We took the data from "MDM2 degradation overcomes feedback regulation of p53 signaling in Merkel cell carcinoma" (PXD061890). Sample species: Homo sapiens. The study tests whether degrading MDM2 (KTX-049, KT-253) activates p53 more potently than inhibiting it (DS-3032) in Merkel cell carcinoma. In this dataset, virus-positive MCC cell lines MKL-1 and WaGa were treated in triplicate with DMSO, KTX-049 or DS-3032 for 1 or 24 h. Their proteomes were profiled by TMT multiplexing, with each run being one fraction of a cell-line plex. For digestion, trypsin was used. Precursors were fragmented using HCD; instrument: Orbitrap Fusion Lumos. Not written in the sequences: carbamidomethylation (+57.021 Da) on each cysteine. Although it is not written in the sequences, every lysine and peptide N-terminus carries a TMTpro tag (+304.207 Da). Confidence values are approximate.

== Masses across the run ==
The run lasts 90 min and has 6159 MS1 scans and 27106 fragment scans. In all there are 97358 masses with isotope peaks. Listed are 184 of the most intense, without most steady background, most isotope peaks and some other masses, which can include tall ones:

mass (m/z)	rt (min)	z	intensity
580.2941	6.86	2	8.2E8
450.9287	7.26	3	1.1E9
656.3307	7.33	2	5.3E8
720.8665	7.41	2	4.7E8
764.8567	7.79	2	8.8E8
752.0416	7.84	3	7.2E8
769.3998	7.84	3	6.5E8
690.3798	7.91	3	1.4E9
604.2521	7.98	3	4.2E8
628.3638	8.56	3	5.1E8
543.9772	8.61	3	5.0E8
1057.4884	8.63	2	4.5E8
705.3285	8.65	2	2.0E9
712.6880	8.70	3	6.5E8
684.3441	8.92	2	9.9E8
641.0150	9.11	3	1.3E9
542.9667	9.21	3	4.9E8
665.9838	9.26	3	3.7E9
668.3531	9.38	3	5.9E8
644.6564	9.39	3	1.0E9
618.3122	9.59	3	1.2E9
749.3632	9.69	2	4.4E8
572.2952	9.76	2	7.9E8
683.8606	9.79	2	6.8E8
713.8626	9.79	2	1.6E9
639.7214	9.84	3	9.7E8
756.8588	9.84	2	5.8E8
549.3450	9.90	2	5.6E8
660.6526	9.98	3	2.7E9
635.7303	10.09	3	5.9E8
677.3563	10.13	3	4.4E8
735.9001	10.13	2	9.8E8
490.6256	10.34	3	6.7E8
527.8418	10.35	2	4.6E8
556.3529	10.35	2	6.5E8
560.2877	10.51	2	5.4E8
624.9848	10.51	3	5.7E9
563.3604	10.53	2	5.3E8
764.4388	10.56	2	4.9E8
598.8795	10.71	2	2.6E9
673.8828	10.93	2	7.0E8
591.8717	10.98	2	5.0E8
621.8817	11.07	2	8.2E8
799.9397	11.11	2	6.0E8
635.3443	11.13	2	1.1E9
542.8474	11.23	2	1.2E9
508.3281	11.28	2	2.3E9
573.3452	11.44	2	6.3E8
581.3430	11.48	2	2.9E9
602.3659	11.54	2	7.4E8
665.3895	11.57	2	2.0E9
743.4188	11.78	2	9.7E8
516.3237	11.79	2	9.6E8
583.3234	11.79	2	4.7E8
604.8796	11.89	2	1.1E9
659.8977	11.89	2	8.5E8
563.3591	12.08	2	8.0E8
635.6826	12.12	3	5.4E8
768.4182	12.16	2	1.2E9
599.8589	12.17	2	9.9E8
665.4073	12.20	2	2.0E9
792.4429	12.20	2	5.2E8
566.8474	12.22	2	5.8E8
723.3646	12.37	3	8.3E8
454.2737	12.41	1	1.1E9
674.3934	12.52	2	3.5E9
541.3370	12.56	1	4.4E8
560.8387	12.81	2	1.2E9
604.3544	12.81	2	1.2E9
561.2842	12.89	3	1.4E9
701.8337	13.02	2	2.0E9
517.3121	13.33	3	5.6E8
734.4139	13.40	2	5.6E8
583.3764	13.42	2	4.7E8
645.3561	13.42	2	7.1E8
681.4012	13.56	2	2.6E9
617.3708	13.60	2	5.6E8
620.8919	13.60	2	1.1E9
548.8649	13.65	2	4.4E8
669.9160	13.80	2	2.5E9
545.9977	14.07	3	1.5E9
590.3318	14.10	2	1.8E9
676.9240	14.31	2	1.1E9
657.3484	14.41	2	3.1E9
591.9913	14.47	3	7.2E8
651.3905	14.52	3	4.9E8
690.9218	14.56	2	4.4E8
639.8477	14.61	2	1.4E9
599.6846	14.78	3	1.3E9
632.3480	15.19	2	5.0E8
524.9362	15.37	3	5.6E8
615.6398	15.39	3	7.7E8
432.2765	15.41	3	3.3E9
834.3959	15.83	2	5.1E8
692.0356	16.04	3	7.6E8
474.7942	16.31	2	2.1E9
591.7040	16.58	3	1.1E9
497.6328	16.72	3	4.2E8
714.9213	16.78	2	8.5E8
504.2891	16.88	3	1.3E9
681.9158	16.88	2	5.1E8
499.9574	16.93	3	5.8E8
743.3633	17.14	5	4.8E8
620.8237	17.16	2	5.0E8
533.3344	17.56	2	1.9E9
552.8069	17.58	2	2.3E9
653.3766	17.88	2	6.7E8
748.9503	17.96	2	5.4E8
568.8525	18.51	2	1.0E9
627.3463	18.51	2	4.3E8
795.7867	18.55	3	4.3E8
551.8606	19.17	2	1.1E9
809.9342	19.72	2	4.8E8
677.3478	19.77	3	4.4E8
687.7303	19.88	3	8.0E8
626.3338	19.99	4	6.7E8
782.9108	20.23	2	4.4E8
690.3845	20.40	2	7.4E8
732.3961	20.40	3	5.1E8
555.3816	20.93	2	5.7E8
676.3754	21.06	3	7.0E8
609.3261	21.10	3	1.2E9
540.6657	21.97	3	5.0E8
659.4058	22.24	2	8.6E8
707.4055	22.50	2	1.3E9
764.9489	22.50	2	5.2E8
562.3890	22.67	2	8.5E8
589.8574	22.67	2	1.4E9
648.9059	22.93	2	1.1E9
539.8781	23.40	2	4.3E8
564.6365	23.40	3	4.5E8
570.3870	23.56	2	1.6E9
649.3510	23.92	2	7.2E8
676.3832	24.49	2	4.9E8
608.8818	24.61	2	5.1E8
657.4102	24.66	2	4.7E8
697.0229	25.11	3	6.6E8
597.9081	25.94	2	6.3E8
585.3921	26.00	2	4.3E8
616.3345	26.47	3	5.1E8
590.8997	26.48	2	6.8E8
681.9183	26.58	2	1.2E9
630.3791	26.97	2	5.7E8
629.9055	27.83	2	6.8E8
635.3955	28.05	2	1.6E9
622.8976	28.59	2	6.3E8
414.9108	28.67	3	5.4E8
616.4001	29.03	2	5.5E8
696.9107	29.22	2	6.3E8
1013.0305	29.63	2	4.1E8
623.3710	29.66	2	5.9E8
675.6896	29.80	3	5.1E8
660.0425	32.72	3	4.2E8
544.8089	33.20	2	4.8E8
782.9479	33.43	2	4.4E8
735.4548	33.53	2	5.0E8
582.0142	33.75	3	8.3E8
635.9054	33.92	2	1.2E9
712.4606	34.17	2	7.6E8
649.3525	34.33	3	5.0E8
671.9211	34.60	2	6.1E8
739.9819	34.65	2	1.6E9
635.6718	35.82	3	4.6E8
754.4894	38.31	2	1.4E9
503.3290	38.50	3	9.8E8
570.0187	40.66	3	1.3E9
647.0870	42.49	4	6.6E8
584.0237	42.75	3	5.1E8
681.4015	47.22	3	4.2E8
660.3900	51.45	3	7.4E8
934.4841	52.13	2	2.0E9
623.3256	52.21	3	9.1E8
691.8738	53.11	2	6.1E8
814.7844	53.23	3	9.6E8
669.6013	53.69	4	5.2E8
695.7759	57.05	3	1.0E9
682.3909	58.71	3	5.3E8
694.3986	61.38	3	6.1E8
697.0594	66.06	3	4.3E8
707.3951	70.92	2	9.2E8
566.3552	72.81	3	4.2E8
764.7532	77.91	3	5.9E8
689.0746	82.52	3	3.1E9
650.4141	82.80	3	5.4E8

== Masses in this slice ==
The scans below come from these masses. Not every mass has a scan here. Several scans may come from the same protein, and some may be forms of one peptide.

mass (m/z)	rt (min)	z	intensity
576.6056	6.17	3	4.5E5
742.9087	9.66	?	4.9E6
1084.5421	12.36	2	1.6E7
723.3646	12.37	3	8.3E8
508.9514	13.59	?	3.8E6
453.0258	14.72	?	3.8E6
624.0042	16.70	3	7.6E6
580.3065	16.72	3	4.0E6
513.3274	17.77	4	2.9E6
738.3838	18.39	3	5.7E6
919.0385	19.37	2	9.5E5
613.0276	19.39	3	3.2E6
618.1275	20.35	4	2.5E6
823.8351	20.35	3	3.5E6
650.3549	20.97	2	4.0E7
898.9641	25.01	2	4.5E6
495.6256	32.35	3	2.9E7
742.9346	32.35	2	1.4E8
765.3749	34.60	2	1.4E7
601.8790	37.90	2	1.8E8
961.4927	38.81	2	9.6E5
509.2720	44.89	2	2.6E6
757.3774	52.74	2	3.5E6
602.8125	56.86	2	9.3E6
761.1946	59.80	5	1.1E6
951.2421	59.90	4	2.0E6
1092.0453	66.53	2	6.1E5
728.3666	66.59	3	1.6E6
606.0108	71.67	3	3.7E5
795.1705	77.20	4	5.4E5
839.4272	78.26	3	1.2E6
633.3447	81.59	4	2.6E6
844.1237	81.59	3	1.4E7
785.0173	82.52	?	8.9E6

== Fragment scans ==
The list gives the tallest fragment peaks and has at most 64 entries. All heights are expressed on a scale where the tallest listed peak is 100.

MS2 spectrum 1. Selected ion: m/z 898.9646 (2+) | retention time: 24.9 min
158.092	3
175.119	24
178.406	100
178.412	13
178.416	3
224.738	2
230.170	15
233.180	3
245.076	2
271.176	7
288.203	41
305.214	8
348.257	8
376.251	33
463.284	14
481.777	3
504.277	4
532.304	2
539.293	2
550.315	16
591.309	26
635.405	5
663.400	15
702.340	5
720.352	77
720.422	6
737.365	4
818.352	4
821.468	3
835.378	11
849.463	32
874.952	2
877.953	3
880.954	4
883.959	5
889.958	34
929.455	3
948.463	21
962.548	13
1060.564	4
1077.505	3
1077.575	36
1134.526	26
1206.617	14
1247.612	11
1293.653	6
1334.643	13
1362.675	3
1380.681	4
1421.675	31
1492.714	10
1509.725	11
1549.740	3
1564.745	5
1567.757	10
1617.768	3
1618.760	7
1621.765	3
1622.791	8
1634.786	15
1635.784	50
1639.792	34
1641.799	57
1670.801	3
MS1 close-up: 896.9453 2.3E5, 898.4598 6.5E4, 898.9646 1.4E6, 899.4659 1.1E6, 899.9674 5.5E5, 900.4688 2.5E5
Fragment matches: 175.12 (y1), 288.20 (y2), 504.28 (y4), 591.31 (y5), 720.35 (y6), 835.38 (y7), 948.46 (y8), 1077.51 (y9), 1134.53 (y10), 1247.61 (y11), 1334.64 (y12), 1421.68 (y13), 376.25 (b1), 463.28 (b2), 550.32 (b3), 663.40 (b4), 720.42 (b5), 849.46 (b6), 962.55 (b7), 1077.58 (b8), 1206.62 (b9), 1293.65 (b10), 1380.68 (b11), 1509.73 (b12), 158.09 (y1-17), 271.18 (y2-17), 702.34 (y6-18), 818.35 (y7-17), 532.30 (b3-18), 1362.68 (b11-18), 348.26 (a1), 635.41 (a4), 821.47 (a6), 889.96 (precursor-18^2+), 245.08 (DE internal), 305.21 (whole tag)
Potential peptides:
#1 ASSLGEIDESSELR, probability 0.99
Source protein: Serine/threonine-protein kinase N2 (PKN2, Q16513)

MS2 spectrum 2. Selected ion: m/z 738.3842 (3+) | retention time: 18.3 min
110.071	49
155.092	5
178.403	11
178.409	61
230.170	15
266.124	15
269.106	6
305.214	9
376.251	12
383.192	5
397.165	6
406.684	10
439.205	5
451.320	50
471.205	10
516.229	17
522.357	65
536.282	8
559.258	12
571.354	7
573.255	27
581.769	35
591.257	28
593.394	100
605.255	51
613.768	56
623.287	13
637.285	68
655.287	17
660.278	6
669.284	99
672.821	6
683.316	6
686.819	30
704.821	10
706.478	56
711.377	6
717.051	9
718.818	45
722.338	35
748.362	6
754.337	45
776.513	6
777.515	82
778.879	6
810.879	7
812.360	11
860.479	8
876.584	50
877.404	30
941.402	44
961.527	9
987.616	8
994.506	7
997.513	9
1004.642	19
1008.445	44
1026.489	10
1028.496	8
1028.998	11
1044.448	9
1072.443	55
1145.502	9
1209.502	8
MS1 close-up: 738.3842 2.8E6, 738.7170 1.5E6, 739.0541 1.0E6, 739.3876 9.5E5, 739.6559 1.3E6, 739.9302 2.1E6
Fragment matches: 451.32 (y1), 522.36 (y2), 593.39 (y3), 706.48 (y4), 777.52 (y5), 876.58 (y6), 1004.64 (y7), 571.35 (y8^2+), 376.25 (b1), 536.28 (b2), 683.32 (b3), 812.36 (b4), 941.40 (b5), 1072.44 (b6), 1209.50 (b7), 605.26 (b7^2+), 669.28 (b8^2+), 718.82 (b9^2+), 754.34 (b10^2+), 810.88 (b11^2+), 987.62 (y7-17), 748.36 (b4-64), 877.40 (b5-64), 1008.45 (b6-64), 1145.50 (b7-64), 660.28 (b8-18^2+), 1044.45 (a6), 717.05 (precursor-64^3+), 266.12 (HQ internal), 269.11 (MH internal), 397.17 (MHQ internal), 110.07 (imm H), 305.21 (whole tag)
Potential peptides:
#1 ACM(ox)EEMHQVAIAAK, probability 0.99
Source protein: Nuclear pore complex protein Nup85 (NUP85, Q9BW27)

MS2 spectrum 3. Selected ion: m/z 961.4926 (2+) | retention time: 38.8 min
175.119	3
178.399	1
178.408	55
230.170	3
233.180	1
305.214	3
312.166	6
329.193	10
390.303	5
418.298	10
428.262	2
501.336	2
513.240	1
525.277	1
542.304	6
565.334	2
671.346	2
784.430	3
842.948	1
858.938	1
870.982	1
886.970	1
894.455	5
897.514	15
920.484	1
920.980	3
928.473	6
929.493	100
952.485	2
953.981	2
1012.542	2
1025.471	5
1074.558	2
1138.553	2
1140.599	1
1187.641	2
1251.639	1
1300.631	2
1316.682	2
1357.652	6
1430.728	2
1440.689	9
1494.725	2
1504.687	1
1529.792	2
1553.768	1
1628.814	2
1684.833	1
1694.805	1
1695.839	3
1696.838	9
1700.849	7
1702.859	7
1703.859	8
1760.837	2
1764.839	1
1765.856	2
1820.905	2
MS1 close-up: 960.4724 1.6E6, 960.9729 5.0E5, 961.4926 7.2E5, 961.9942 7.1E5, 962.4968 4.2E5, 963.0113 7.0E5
Fragment matches: 175.12 (y1), 329.19 (y3), 428.26 (y4), 542.30 (y5), 671.35 (y6), 784.43 (y7), 897.51 (y8), 1012.54 (y9), 1140.60 (y10), 1300.63 (y11), 1357.65 (y12), 1504.69 (y13), 418.30 (b1), 565.33 (b2), 1025.47 (b6), 1138.55 (b7), 1251.64 (b8), 1494.73 (b10), 312.17 (y3-17), 525.28 (y5-17), 1440.69 (y13-64), 501.34 (b2-64), 1074.56 (b7-64), 1187.64 (b8-64), 1316.68 (b9-64), 1430.73 (b10-64), 1529.79 (b11-64), 390.30 (a1), 929.49 (precursor-64^2+), 952.49 (precursor-18^2+), 305.21 (whole tag)
Potential peptides:
#1 LM(ox)GCQDILENVPGR, probability 0.99
Source protein: Serine/threonine-protein kinase N2 (PKN2, Q16513)

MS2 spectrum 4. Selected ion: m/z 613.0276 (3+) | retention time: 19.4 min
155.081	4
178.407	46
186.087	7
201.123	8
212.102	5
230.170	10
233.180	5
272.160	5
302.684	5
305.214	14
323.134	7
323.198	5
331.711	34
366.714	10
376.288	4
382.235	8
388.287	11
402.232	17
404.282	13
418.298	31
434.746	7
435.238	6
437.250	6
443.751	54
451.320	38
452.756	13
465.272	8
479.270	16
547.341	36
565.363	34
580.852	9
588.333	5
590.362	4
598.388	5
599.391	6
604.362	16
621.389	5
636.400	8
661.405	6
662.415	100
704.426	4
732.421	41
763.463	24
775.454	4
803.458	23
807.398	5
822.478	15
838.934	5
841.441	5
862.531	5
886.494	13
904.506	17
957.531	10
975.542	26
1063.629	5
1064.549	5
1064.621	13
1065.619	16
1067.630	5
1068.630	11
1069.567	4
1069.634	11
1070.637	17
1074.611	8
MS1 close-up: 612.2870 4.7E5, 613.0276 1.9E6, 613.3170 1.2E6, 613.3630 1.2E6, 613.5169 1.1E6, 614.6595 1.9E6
Fragment matches: 451.32 (y1), 565.36 (y2), 662.42 (y3), 331.71 (y3^2+), 763.46 (y4), 382.24 (y4^2+), 862.53 (y5), 418.30 (b1), 547.34 (b2), 604.36 (b3), 732.42 (b4), 803.46 (b5), 904.51 (b6), 975.54 (b7), 1074.61 (b8), 323.20 (y3-17^2+), 886.49 (b6-18), 957.53 (b7-18), 704.43 (a4), 186.09 (GQ internal), 201.12 (VT internal), 212.10 (PN internal), 272.16 (TAV internal), 305.21 (whole tag)
Potential peptides:
#1 LEGQATAVTPNK, probability 0.99
Source protein: Oxysterol-binding protein-related protein 11 (OSBPL11, Q9BXB4)

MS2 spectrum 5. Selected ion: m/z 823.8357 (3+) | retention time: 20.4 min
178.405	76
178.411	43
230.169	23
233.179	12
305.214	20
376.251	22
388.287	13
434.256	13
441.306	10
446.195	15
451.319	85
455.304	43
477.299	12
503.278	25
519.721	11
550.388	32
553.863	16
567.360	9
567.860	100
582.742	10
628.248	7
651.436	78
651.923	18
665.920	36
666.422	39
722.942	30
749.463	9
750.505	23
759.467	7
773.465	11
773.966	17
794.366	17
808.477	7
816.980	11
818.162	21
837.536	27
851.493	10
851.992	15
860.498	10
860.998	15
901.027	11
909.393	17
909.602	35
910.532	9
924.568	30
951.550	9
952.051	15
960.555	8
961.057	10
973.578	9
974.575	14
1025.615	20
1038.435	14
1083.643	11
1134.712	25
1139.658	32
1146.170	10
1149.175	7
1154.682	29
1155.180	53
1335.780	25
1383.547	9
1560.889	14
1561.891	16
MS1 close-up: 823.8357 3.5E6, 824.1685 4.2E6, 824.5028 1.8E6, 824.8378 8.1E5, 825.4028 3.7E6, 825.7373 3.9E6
Fragment matches: 451.32 (y1), 550.39 (y2), 651.44 (y3), 750.51 (y4), 837.54 (y5), 924.57 (y6), 1025.62 (y7), 1139.66 (y8), 1335.78 (y10), 1560.89 (y12), 376.25 (b1), 477.30 (b2), 909.60 (b3), 455.30 (b3^2+), 1134.71 (b5), 567.86 (b5^2+), 665.92 (b7^2+), 722.94 (b8^2+), 773.47 (b9^2+), 816.98 (b10^2+), 860.50 (b11^2+), 960.56 (b13^2+), 851.49 (b11-18^2+), 851.99 (b11-17^2+), 901.03 (b12-18^2+), 951.55 (b13-18^2+), 952.05 (b13-17^2+), 818.16 (precursor-17^3+), 759.47 (TKPQ internal), 305.21 (whole tag), 666.42 (b7^2+ iso1), 773.97 (b9^2+ iso1), 861.00 (b11^2+ iso1), 961.06 (b13^2+ iso1), 1561.89 (y12 iso1)
Potential peptides:
#1 ATKPQPVNTSSVTVK, probability 0.99
Source protein: Cytoskeleton-associated protein 2 (CKAP2, Q8WWK9)

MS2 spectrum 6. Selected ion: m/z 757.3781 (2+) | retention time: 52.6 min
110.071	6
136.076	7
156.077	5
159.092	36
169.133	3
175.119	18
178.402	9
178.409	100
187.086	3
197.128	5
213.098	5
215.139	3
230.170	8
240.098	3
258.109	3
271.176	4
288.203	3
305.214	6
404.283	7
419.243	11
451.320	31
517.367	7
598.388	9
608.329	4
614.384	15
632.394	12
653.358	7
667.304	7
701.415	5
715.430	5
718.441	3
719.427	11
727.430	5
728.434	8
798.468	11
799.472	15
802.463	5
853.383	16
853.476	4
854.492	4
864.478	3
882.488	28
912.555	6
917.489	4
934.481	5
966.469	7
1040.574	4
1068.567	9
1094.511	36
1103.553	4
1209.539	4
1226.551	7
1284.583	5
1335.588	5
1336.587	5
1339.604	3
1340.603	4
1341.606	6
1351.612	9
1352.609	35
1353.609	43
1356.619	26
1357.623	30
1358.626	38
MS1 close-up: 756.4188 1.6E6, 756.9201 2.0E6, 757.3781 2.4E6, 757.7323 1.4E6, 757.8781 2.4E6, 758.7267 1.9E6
Fragment matches: 175.12 (y1), 288.20 (y2), 419.24 (y3), 934.48 (y7), 1094.51 (y8), 667.30 (b3), 853.38 (b4), 966.47 (b5), 1226.55 (b7), 271.18 (y2-17), 159.09 (imm W), 305.21 (whole tag)
Potential peptides:
#1 DCSWIEMIR, probability 0.99
Source protein: Testis-expressed protein 10 (TEX10, Q9NXF1)

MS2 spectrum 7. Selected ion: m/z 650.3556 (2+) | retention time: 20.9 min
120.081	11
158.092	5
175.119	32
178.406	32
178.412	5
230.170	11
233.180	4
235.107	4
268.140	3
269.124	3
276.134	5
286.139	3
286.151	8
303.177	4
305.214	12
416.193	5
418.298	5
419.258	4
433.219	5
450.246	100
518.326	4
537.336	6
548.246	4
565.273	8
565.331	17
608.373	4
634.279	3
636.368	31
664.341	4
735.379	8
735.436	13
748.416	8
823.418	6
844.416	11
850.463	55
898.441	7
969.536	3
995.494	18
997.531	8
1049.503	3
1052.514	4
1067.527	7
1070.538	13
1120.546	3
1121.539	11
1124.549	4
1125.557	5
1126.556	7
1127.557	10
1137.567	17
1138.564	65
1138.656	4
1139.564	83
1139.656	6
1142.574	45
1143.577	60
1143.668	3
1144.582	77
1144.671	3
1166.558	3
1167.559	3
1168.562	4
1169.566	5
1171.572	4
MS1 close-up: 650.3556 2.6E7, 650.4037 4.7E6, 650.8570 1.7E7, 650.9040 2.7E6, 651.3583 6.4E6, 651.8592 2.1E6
Fragment matches: 175.12 (y1), 303.18 (y2), 450.25 (y3), 565.27 (y4), 664.34 (y5), 735.38 (y6), 898.44 (y7), 565.33 (b2), 636.37 (b3), 735.44 (b4), 850.46 (b5), 997.53 (b6), 158.09 (y1-17), 286.15 (y2-17), 433.22 (y3-17), 548.25 (y4-17), 537.34 (a2), 608.37 (a3), 969.54 (a6), 286.14 (AVD internal), 120.08 (imm F), 305.21 (whole tag)
Potential peptides:
#1 PYAVDFQR, probability 0.99
Source protein: 1,4-alpha-glucan-branching enzyme (GBE1, Q04446)

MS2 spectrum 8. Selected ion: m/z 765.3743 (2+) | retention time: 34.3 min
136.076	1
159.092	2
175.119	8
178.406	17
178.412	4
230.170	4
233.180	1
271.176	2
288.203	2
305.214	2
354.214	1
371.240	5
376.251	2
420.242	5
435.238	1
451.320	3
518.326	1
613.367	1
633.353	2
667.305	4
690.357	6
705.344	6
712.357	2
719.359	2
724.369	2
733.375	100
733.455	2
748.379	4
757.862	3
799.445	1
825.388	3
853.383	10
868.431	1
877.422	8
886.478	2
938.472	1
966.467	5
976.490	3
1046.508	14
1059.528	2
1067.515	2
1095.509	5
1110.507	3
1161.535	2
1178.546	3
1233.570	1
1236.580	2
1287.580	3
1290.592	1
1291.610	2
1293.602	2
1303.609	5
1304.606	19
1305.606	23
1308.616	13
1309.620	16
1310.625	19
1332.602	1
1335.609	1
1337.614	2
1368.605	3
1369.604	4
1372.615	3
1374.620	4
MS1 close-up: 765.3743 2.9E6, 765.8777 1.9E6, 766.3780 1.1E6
Against scan 6, the neutral mass is about 15.99 Da heavier. Recurring here: that scan's b3, b4, b5, y1 and y2. Shifted by that mass: that scan's y3 to 435.24, y8 to 1110.51.
Fragment matches: 175.12 (y1), 288.20 (y2), 435.24 (y3), 1110.51 (y8), 420.24 (b1), 667.31 (b3), 853.38 (b4), 966.47 (b5), 1095.51 (b6), 271.18 (y2-17), 371.24 (y3-64), 613.37 (y5-64), 799.45 (y6-64), 886.48 (y7-64), 1046.51 (y8-64), 1178.55 (b7-64), 1337.61 (b8-18), 825.39 (a4), 938.47 (a5), 1067.52 (a6), 733.38 (precursor-64^2+), 159.09 (imm W), 305.21 (whole tag)
Potential peptides:
#1 DCSWIEM(ox)IR, probability 0.90
Source protein: Testis-expressed protein 10 (TEX10, Q9NXF1)

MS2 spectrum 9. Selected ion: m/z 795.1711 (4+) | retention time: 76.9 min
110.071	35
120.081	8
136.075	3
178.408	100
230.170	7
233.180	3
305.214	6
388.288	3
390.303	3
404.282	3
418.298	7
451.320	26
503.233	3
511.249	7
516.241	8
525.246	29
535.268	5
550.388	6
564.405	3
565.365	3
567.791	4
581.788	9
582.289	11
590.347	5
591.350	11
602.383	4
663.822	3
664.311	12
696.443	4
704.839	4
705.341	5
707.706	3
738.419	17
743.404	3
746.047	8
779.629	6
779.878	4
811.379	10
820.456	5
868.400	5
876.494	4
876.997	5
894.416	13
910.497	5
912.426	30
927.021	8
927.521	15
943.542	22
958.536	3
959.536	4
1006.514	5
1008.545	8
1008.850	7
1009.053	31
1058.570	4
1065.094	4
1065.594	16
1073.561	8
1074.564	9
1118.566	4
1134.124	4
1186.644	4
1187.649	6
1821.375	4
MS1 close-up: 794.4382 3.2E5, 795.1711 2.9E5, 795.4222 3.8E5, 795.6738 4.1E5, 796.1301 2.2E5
Fragment matches: 451.32 (y1), 550.39 (y2), 943.54 (y5), 1058.57 (y6), 876.49 (y12^2+), 927.02 (y13^2+), 1008.55 (y14^2+), 1065.09 (y15^2+), 535.27 (b2), 664.31 (b3), 811.38 (b4), 912.43 (b5), 525.25 (b6^2+), 581.79 (b7^2+), 894.42 (b5-18), 516.24 (b6-18^2+), 704.84 (b9-18^2+), 110.07 (imm H), 120.08 (imm F), 136.08 (imm Y), 305.21 (whole tag), 582.29 (b7^2+ iso1), 705.34 (b9-18^2+ iso1), 877.00 (y12^2+ iso1), 927.52 (y13^2+ iso1)
Potential peptides:
#1 DDEFTHLYTLIVRPDN(deam)TYEVK, probability 0.98
Source protein: Calreticulin (CALR, P27797)

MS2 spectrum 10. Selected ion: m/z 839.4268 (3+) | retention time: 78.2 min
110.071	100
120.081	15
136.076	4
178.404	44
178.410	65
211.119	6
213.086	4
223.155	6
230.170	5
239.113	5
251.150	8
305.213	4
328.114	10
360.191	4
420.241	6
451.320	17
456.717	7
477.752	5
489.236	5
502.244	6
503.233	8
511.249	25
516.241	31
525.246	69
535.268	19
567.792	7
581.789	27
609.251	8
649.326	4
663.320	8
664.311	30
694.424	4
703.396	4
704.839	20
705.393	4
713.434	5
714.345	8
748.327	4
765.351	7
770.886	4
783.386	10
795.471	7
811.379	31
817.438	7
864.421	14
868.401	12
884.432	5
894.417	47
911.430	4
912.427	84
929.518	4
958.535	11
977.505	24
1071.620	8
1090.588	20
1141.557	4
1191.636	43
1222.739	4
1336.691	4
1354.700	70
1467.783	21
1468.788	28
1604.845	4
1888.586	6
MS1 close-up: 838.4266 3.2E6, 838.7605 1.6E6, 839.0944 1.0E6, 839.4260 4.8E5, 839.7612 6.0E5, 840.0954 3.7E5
Relative to scan 9, the neutral mass is about 661.40 Da lighter. The peaks in common include scan 9's b2, b3, b4, b5, b6^2+ and b7^2+.
Fragment matches: 609.25 (y5), 765.35 (y6), 864.42 (y7), 977.51 (y8), 1090.59 (y9), 1191.64 (y10), 1354.70 (y11), 1467.78 (y12), 1604.85 (y13), 420.24 (b1), 535.27 (b2), 664.31 (b3), 811.38 (b4), 912.43 (b5), 525.25 (b6^2+), 581.79 (b7^2+), 663.32 (b8^2+), 748.33 (y6-17), 1336.69 (y11-18), 894.42 (b5-18), 516.24 (b6-18^2+), 704.84 (b9-18^2+), 783.39 (a4), 884.43 (a5), 211.12 (TH-28 internal), 213.09 (PD internal), 223.16 (HL-28 internal), 239.11 (TH internal), 251.15 (HL internal), 110.07 (imm H), 120.08 (imm F), 136.08 (imm Y), 305.21 (whole tag), 1468.79 (y12 iso1)
Potential peptides:
#1 DDEFTHLYTLIVRPDNTY, probability 0.99
Source protein: Calreticulin (CALR, P27797)

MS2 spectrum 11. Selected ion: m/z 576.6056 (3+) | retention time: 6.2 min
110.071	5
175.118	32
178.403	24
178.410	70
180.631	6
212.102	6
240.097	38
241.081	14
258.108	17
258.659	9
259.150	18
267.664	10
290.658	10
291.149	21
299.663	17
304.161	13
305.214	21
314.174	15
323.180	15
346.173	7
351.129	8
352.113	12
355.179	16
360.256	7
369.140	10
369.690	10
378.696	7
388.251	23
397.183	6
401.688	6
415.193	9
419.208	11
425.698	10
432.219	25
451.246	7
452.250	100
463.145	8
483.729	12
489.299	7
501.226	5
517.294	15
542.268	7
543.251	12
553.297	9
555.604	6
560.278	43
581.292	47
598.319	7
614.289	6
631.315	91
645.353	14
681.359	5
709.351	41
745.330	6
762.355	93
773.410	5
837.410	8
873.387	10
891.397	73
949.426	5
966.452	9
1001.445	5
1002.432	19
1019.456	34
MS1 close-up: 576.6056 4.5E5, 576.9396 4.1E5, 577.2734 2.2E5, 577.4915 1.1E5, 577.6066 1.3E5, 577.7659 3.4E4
Fragment matches: 175.12 (y1), 304.16 (y2), 432.22 (y3), 560.28 (y4), 631.32 (y5), 762.36 (y6), 891.40 (y7), 1019.46 (y8), 452.25 (b1), 581.29 (b2), 709.35 (b3), 837.41 (b4), 966.45 (b5), 415.19 (y3-17), 542.27 (y4-18), 543.25 (y4-17), 614.29 (y5-17), 745.33 (y6-17), 873.39 (y7-18), 1001.45 (y8-18), 1002.43 (y8-17), 501.23 (y8-18^2+), 517.29 (b2-64), 645.35 (b3-64), 773.41 (b4-64), 949.43 (b5-17), 553.30 (a2), 681.36 (a3), 240.10 (EQ-18 internal), 258.11 (EQ internal), 305.21 (whole tag)
Potential peptides:
#1 M(ox)EQQEMAQQER, probability 0.99
Source protein: Ribosomal RNA processing protein 36 homolog (RRP36, Q96EU6)

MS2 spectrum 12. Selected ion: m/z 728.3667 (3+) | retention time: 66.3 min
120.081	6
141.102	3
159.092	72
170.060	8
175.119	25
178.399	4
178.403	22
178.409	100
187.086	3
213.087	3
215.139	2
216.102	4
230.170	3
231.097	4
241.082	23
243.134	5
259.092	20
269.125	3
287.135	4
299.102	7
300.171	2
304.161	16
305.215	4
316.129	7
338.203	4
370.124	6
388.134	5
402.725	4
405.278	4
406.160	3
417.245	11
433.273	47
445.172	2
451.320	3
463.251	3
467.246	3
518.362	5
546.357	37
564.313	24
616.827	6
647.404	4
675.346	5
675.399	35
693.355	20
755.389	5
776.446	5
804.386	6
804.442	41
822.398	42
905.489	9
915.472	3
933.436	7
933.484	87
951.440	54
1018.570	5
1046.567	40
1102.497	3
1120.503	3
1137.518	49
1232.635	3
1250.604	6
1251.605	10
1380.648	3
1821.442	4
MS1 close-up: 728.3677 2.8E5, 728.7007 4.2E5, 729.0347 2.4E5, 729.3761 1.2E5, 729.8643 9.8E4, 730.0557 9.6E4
Fragment matches: 175.12 (y1), 304.16 (y2), 417.25 (y3), 564.31 (y4), 693.36 (y5), 822.40 (y6), 951.44 (y7), 1137.52 (y8), 1250.60 (y9), 433.27 (b1), 546.36 (b2), 675.40 (b3), 804.44 (b4), 933.48 (b5), 1046.57 (b6), 1232.64 (b7), 287.14 (y2-17), 675.35 (y5-18), 804.39 (y6-18), 933.44 (y7-18), 1120.50 (y8-17), 915.47 (b5-18), 405.28 (a1), 518.36 (a2), 647.40 (a3), 776.45 (a4), 905.49 (a5), 1018.57 (a6), 215.14 (IE-28 internal), 231.10 (EE-28 internal), 241.08 (EE-18 internal), 243.13 (IE internal), 259.09 (EE internal), 300.17 (LW internal), 316.13 (WE internal), 370.12 (EEE-18 internal), 388.13 (EEE internal), 406.16 (EEF internal), 445.17 (WEE internal), 120.08 (imm F), 159.09 (imm W), 305.22 (whole tag)
Potential peptides:
#1 QIEEELWEEEFIER, probability 0.99
Source protein: Polyadenylate-binding protein-interacting protein 2 (PAIP2, Q9BPZ3)

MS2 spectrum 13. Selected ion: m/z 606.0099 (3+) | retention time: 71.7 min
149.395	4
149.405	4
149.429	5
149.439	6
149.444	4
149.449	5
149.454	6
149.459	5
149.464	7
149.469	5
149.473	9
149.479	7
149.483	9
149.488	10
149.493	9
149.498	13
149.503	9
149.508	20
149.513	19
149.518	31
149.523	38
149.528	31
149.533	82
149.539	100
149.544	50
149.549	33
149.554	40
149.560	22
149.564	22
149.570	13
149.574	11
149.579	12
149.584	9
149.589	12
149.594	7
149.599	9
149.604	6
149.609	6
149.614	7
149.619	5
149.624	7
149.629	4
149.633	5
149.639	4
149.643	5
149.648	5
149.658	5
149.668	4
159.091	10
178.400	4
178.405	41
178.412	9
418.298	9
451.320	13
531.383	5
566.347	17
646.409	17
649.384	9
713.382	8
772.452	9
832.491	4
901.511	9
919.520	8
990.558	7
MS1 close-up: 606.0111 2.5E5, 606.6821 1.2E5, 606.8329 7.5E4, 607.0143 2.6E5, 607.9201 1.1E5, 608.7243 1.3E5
Fragment matches: 451.32 (y1), 566.35 (y2), 713.38 (y3), 418.30 (b1), 531.38 (b2), 646.41 (b3), 832.49 (b4), 919.52 (b5), 990.56 (b6), 649.38 (y3-64), 901.51 (b5-18), 159.09 (imm W)
Potential peptides:
#1 LIDWSALM(ox)DK, probability 0.90
Source protein: Serine/threonine-protein kinase N2 (PKN2, Q16513)

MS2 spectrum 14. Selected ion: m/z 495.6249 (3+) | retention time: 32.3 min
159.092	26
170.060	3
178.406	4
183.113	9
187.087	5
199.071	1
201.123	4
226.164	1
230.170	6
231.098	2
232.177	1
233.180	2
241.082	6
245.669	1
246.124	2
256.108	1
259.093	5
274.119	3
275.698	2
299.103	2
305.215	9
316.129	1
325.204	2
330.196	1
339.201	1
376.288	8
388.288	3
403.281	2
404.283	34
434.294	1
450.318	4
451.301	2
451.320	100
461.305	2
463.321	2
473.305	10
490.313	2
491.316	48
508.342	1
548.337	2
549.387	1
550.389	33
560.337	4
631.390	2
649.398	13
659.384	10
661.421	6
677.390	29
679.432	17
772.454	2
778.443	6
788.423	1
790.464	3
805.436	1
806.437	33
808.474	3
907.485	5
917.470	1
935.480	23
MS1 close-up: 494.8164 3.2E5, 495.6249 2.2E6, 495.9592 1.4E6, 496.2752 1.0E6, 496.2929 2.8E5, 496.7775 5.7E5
Fragment matches: 451.32 (y1), 226.16 (y1^2+), 550.39 (y2), 275.70 (y2^2+), 679.43 (y3), 808.47 (y4), 404.28 (b1), 491.32 (b2), 677.39 (b3), 806.44 (b4), 935.48 (b5), 434.29 (y1-17), 661.42 (y3-18), 790.46 (y4-18), 473.31 (b2-18), 659.38 (b3-18), 788.42 (b4-18), 917.47 (b5-18), 376.29 (a1), 463.32 (a2), 649.40 (a3), 778.44 (a4), 907.49 (a5), 231.10 (EE-28 internal), 241.08 (EE-18 internal), 246.12 (SW-28 internal), 256.11 (SW-18 internal), 259.09 (EE internal), 274.12 (SW internal), 316.13 (WE internal), 159.09 (imm W), 305.22 (whole tag)
Potential peptides:
#1 VSWEEVK, probability 0.99
Source protein: Histidine--tRNA ligase, cytoplasmic (HARS1, P12081)

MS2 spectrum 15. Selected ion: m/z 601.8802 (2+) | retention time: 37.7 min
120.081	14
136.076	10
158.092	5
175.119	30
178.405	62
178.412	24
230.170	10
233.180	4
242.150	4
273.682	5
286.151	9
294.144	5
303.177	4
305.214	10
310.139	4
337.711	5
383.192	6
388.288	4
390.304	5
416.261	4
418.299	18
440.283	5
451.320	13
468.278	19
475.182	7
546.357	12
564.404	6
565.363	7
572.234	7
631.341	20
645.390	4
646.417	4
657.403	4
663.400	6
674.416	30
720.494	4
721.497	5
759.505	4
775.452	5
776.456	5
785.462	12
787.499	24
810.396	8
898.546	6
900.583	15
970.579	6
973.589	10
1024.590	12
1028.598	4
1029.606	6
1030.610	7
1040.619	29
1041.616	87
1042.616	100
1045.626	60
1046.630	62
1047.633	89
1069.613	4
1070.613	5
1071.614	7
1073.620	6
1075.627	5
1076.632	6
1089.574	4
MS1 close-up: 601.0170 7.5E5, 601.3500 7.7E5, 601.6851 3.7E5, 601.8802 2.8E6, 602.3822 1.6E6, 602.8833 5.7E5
Fragment matches: 175.12 (y1), 303.18 (y2), 416.26 (y3), 657.40 (y5), 785.46 (y6), 418.30 (b1), 546.36 (b2), 674.42 (b3), 787.50 (b4), 900.58 (b5), 158.09 (y1-17), 286.15 (y2-17), 390.30 (a1), 646.42 (a3), 759.51 (a4), 305.21 (whole tag)
Potential peptides:
#1 LQQLLQR, probability 0.85
#2 LQQILQR, probability 0.10
The sequence fits with Ile and with Leu.
Source protein: Ribosomal RNA processing protein 36 homolog (RRP36, Q96EU6) (or a close relative)

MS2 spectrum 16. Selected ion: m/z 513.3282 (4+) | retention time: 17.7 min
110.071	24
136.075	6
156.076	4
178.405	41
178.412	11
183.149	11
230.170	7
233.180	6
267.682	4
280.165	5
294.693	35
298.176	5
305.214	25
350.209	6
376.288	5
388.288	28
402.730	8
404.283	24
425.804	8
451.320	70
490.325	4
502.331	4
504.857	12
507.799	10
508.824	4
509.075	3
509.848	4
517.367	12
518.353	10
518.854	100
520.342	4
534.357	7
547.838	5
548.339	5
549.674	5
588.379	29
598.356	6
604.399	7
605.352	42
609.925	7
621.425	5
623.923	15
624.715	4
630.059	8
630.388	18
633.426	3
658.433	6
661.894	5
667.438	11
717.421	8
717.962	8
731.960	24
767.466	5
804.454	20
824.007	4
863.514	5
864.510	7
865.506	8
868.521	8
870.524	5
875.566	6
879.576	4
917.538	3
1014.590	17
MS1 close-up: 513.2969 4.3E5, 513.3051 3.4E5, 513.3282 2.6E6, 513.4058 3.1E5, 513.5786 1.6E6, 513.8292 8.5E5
Fragment matches: 451.32 (y1), 588.38 (y2), 294.69 (y2^2+), 717.42 (y3), 804.45 (y4), 402.73 (y4^2+), 917.54 (y5), 1014.59 (y6), 507.80 (y6^2+), 767.47 (y8^2+), 824.01 (y9^2+), 549.67 (y9^3+), 404.28 (b1), 517.37 (b2), 604.40 (b3), 518.85 (b4^2+), 623.92 (b6^2+), 667.44 (b7^2+), 731.96 (b8^2+), 350.21 (y3-18^2+), 509.85 (b4-18^2+), 658.43 (b7-18^2+), 376.29 (a1), 508.82 (precursor-18^4+), 509.08 (precursor-17^4+), 280.17 (PIS-18 internal), 298.18 (PIS internal), 502.33 (SK-18 internal), 520.34 (SK internal), 633.43 (ISK internal), 110.07 (imm H), 305.21 (whole tag)
Potential peptides:
#1 VISKPISEHK, probability 0.99
Source protein: NAD-dependent malic enzyme, mitochondrial (ME2, P23368)

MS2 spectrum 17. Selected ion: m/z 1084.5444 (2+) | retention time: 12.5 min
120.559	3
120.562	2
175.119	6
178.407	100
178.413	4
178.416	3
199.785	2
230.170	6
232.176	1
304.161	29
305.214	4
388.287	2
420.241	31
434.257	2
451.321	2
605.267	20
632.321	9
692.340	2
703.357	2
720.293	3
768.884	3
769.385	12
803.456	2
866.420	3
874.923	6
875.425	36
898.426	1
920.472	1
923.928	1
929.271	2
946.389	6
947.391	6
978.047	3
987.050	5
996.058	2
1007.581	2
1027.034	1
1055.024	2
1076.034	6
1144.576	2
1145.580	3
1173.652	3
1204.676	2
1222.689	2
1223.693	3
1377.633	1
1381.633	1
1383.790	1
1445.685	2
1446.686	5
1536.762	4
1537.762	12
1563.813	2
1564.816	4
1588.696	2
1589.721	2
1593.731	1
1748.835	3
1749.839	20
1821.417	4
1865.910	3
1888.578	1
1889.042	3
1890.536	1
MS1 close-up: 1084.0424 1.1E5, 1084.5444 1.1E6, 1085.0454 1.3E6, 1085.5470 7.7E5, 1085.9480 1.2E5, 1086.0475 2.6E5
Fragment matches: 175.12 (y1), 304.16 (y2), 605.27 (y4), 720.29 (y5), 946.39 (y7), 1536.76 (y10), 768.88 (y10^2+), 1748.84 (y12), 874.92 (y12^2+), 420.24 (b1), 632.32 (b3), 703.36 (b4), 1222.69 (b6), 1563.81 (b9), 1204.68 (b6-18), 1076.03 (precursor-17^2+), 803.46 (PDASK internal), 305.21 (whole tag), 947.39 (y7 iso1), 1223.69 (b6 iso1), 1564.82 (b9 iso1)
Potential peptides:
#1 DPDASKPEDWDER, probability 0.99
Source protein: Calreticulin (CALR, P27797)

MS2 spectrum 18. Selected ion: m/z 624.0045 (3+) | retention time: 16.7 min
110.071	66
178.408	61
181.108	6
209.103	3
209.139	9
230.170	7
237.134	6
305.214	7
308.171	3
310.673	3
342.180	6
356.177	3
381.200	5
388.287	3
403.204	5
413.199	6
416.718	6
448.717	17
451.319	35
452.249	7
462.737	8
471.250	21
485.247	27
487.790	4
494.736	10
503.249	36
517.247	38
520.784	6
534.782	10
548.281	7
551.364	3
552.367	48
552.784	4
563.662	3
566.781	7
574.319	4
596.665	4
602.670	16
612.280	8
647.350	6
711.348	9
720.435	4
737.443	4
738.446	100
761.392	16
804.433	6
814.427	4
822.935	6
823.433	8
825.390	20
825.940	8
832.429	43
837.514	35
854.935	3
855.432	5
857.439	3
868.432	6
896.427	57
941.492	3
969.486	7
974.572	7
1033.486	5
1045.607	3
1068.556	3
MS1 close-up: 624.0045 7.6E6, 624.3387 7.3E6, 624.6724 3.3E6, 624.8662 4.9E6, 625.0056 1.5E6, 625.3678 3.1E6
Fragment matches: 451.32 (y1), 552.37 (y2), 738.45 (y3), 837.51 (y4), 974.57 (y5), 487.79 (y5^2+), 1045.61 (y6), 452.25 (b1), 612.28 (b2), 711.35 (b3), 825.39 (b4), 896.43 (b5), 1033.49 (b6), 517.25 (b6^2+), 566.78 (b7^2+), 720.44 (y3-18), 548.28 (b2-64), 647.35 (b3-64), 761.39 (b4-64), 832.43 (b5-64), 969.49 (b6-64), 1068.56 (b7-64), 868.43 (a5), 602.67 (precursor-64^3+), 181.11 (AH-28 internal), 209.10 (AH internal), 209.14 (HV-28 internal), 237.13 (HV internal), 308.17 (AHV internal), 110.07 (imm H), 305.21 (whole tag)
Potential peptides:
#1 M(ox)CVNAHVWTK, probability 0.99
Source protein: Oxysterol-binding protein-related protein 11 (OSBPL11, Q9BXB4)

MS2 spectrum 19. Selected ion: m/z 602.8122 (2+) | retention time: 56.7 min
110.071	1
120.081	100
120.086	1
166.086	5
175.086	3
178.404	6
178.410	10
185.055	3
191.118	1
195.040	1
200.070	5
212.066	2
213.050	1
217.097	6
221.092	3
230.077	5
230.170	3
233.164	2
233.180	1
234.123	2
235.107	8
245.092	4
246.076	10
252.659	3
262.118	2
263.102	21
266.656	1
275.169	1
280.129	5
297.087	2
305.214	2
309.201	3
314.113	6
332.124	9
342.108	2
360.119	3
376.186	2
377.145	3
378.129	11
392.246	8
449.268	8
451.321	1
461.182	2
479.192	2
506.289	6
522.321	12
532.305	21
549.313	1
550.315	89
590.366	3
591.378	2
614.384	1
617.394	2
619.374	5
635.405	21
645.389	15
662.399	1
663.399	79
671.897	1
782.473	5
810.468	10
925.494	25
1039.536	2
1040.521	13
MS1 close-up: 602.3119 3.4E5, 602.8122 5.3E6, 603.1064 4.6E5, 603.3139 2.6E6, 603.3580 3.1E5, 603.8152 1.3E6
Fragment matches: 166.09 (y1), 280.13 (y2), 392.25 (b1), 449.27 (b2), 550.32 (b3), 663.40 (b4), 810.47 (b5), 925.49 (b6), 1039.54 (b7), 262.12 (y2-18), 263.10 (y2-17), 377.15 (y3-18), 378.13 (y3-17), 532.31 (b3-18), 645.39 (b4-18), 522.32 (a3), 635.41 (a4), 782.47 (a5), 230.08 (DN internal), 376.19 (IFD internal), 120.08 (imm F), 305.21 (whole tag)
Potential peptides:
#1 SGTIFDNF, probability 0.99
Source protein: Calreticulin (CALR, P27797) (or a close relative)

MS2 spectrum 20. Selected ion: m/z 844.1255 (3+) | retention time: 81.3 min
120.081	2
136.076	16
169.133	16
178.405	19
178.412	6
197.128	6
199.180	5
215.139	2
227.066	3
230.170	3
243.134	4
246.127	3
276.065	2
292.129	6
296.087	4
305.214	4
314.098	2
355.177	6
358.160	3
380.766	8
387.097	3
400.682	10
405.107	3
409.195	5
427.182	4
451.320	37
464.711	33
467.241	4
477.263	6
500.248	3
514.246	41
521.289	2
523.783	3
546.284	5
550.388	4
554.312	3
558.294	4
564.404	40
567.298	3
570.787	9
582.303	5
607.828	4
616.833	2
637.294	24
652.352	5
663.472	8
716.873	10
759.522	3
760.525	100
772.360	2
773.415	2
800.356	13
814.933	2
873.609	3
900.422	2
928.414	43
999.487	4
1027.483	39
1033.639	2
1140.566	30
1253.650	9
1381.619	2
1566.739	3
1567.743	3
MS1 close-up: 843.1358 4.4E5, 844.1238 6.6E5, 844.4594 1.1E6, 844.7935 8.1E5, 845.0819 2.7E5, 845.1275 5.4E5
Fragment matches: 451.32 (y1), 564.40 (y2), 663.47 (y3), 760.53 (y4), 380.77 (y4^2+), 873.61 (y5), 1033.64 (y6), 477.26 (b2), 637.29 (b3), 800.36 (b4), 928.41 (b5), 1027.48 (b6), 1140.57 (b7), 1253.65 (b8), 772.36 (a4), 900.42 (a5), 999.49 (a6), 169.13 (PV-28 internal), 197.13 (PV internal), 215.14 (IE-28 internal), 243.13 (IE internal), 276.07 (DC internal), 292.13 (YQ internal), 358.16 (IED internal), 387.10 (EDC-18 internal), 405.11 (EDC internal), 136.08 (imm Y), 305.21 (whole tag)
Potential peptides:
#1 GDCYQVLIEDCIPVLK, probability 0.99
Source protein: Spermine synthase (SMS, P52788)

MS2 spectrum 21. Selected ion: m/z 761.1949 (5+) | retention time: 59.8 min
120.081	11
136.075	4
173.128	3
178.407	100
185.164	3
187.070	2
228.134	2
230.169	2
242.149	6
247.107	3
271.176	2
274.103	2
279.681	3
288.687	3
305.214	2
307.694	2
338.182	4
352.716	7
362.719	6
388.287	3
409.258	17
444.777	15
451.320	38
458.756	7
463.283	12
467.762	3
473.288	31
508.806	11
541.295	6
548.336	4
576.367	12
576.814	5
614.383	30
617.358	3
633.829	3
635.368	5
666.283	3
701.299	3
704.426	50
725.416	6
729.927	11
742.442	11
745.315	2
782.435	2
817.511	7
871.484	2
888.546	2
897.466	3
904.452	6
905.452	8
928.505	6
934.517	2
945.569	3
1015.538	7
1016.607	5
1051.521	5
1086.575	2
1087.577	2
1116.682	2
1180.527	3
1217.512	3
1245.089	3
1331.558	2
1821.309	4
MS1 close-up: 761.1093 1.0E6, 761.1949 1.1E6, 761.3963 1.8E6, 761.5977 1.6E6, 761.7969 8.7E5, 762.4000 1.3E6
Fragment matches: 451.32 (y1), 614.38 (y2), 307.69 (y2^2+), 742.44 (y3), 871.48 (y4), 928.51 (y5), 1015.54 (y6), 1086.58 (y7), 463.28 (b2), 576.37 (b3), 704.43 (b4), 817.51 (b5), 888.55 (b6), 945.57 (b7), 1016.61 (b8), 725.42 (y3-17), 228.13 (GAV internal), 242.15 (LAG internal), 274.10 (SGE internal), 120.08 (imm F), 136.08 (imm Y), 305.21 (whole tag), 1087.58 (y7 iso1)
Potential peptides:
#1 GTLQLAGAVISPSDEDSHTFTVNAASGEQYK, probability 0.90
Source protein: Oxysterol-binding protein-related protein 11 (OSBPL11, Q9BXB4)

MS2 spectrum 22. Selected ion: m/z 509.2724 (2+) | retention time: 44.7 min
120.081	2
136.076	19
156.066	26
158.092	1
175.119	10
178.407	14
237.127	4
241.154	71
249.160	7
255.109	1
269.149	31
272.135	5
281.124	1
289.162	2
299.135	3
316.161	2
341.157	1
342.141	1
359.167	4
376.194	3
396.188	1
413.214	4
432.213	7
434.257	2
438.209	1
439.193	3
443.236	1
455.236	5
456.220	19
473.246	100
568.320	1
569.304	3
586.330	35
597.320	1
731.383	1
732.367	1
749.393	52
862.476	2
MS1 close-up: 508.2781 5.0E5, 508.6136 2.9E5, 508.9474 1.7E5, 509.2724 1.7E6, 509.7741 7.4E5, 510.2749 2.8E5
Fragment matches: none
Potential peptides: no confident match

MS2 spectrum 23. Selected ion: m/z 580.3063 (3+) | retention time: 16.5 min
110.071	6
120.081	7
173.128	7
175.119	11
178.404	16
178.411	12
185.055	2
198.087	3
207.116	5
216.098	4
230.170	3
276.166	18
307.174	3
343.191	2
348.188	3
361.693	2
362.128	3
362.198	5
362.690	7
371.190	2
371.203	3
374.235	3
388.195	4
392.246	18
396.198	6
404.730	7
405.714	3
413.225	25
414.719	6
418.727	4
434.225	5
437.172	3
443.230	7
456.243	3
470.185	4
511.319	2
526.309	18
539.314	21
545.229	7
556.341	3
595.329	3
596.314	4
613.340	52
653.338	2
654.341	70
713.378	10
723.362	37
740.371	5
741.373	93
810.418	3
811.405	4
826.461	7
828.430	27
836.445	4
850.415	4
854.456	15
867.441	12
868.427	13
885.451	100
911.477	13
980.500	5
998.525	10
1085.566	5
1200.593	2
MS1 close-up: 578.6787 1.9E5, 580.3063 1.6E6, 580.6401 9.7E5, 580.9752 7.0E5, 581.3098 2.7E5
Fragment matches: 175.12 (y1), 276.17 (y2), 413.23 (y3), 207.12 (y3^2+), 526.31 (y4), 613.34 (y5), 307.17 (y5^2+), 371.20 (y6^2+), 828.43 (y7), 414.72 (y7^2+), 885.45 (y8), 443.23 (y8^2+), 1085.57 (y10), 1200.59 (y11), 392.25 (b1), 539.31 (b2), 654.34 (b3), 741.37 (b4), 854.46 (b5), 911.48 (b6), 396.20 (y3-17), 595.33 (y5-18), 596.31 (y5-17), 362.20 (y6-18^2+), 362.69 (y6-17^2+), 810.42 (y7-18), 811.41 (y7-17), 405.71 (y7-18^2+), 867.44 (y8-18), 868.43 (y8-17), 434.23 (y8-18^2+), 723.36 (b4-18), 836.45 (b5-18), 980.50 (b7-18), 511.32 (a2), 713.38 (a4), 826.46 (a5), 198.09 (SQ-18 internal), 216.10 (SQ internal), 110.07 (imm H), 120.08 (imm F)
Potential peptides:
#1 SFDSLGSQSLHTR, probability 0.99
Source protein: Rho guanine nucleotide exchange factor 7 (ARHGEF7, Q14155)

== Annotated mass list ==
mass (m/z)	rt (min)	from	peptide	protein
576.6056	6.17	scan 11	M(ox)EQQEMAQQER	RRP36
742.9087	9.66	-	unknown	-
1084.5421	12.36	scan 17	DPDASKPEDWDER	CALR
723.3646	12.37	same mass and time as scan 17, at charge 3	DPDASKPEDWDER	CALR
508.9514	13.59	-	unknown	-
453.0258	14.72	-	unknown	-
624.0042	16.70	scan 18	M(ox)CVNAHVWTK	OSBPL11
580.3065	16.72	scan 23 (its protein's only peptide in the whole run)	SFDSLGSQSLHTR	ARHGEF7 (rests on one peptide)
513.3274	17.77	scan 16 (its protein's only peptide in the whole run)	VISKPISEHK	ME2 (rests on one peptide)
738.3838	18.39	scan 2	ACM(ox)EEMHQVAIAAK	NUP85
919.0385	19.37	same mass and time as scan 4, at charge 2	LEGQATAVTPNK	OSBPL11
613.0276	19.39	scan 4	LEGQATAVTPNK	OSBPL11
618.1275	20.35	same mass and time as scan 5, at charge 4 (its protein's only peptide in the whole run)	ATKPQPVNTSSVTVK	CKAP2 (rests on one peptide)
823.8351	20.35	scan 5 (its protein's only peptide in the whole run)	ATKPQPVNTSSVTVK	CKAP2 (rests on one peptide)
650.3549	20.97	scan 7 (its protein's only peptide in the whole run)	PYAVDFQR	GBE1 (rests on one peptide)
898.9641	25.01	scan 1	ASSLGEIDESSELR	PKN2
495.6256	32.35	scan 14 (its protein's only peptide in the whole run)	VSWEEVK	HARS1 (rests on one peptide)
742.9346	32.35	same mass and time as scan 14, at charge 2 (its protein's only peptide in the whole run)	VSWEEVK	HARS1 (rests on one peptide)
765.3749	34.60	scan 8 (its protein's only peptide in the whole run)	DCSWIEM(ox)IR	TEX10 (rests on one peptide)
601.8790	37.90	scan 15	LQQLLQR	RRP36 (or a close relative)
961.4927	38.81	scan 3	LM(ox)GCQDILENVPGR	PKN2
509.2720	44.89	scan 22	unknown	-
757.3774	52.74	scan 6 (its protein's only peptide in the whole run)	DCSWIEMIR	TEX10 (rests on one peptide)
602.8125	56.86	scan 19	SGTIFDNF	CALR (or a close relative)
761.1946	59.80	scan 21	GTLQLAGAVISPSDEDSHTFTVNAASGEQYK	OSBPL11
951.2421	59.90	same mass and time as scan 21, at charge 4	GTLQLAGAVISPSDEDSHTFTVNAASGEQYK	OSBPL11
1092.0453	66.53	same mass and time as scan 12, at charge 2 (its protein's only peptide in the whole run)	QIEEELWEEEFIER	PAIP2 (rests on one peptide)
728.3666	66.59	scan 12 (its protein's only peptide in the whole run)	QIEEELWEEEFIER	PAIP2 (rests on one peptide)
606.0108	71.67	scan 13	LIDWSALM(ox)DK	PKN2
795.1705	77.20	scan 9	DDEFTHLYTLIVRPDN(deam)TYEVK	CALR
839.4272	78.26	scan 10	DDEFTHLYTLIVRPDNTY	CALR
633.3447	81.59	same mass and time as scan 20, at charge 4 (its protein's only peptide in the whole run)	GDCYQVLIEDCIPVLK	SMS (rests on one peptide)
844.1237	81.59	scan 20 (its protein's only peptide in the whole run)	GDCYQVLIEDCIPVLK	SMS (rests on one peptide)
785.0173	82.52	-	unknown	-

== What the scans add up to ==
- Scans 1, 3 and 13: 3 peptides of Serine/threonine-protein kinase N2 (PKN2, Q16513). These scans cover residues 335-348, 581-594 and 918-927 of its 984 residues.
- Scans 4, 18 and 21: 3 peptides of Oxysterol-binding protein-related protein 11 (OSBPL11, Q9BXB4). These scans cover residues 19-30, 104-134 and 527-536 of its 747 residues.
- Scans 9, 10, 17 and 19: 4 peptides of Calreticulin (CALR, P27797). These scans cover residues 165-185, 210-222 and 323-330 of its 417 residues. 1 of the peptides could also come from a close relative.
- Scans 11 and 15: 2 peptides of Ribosomal RNA processing protein 36 homolog (RRP36, Q96EU6). These scans cover residues 168-185 of its 259 residues. 1 of the peptides could also come from a close relative.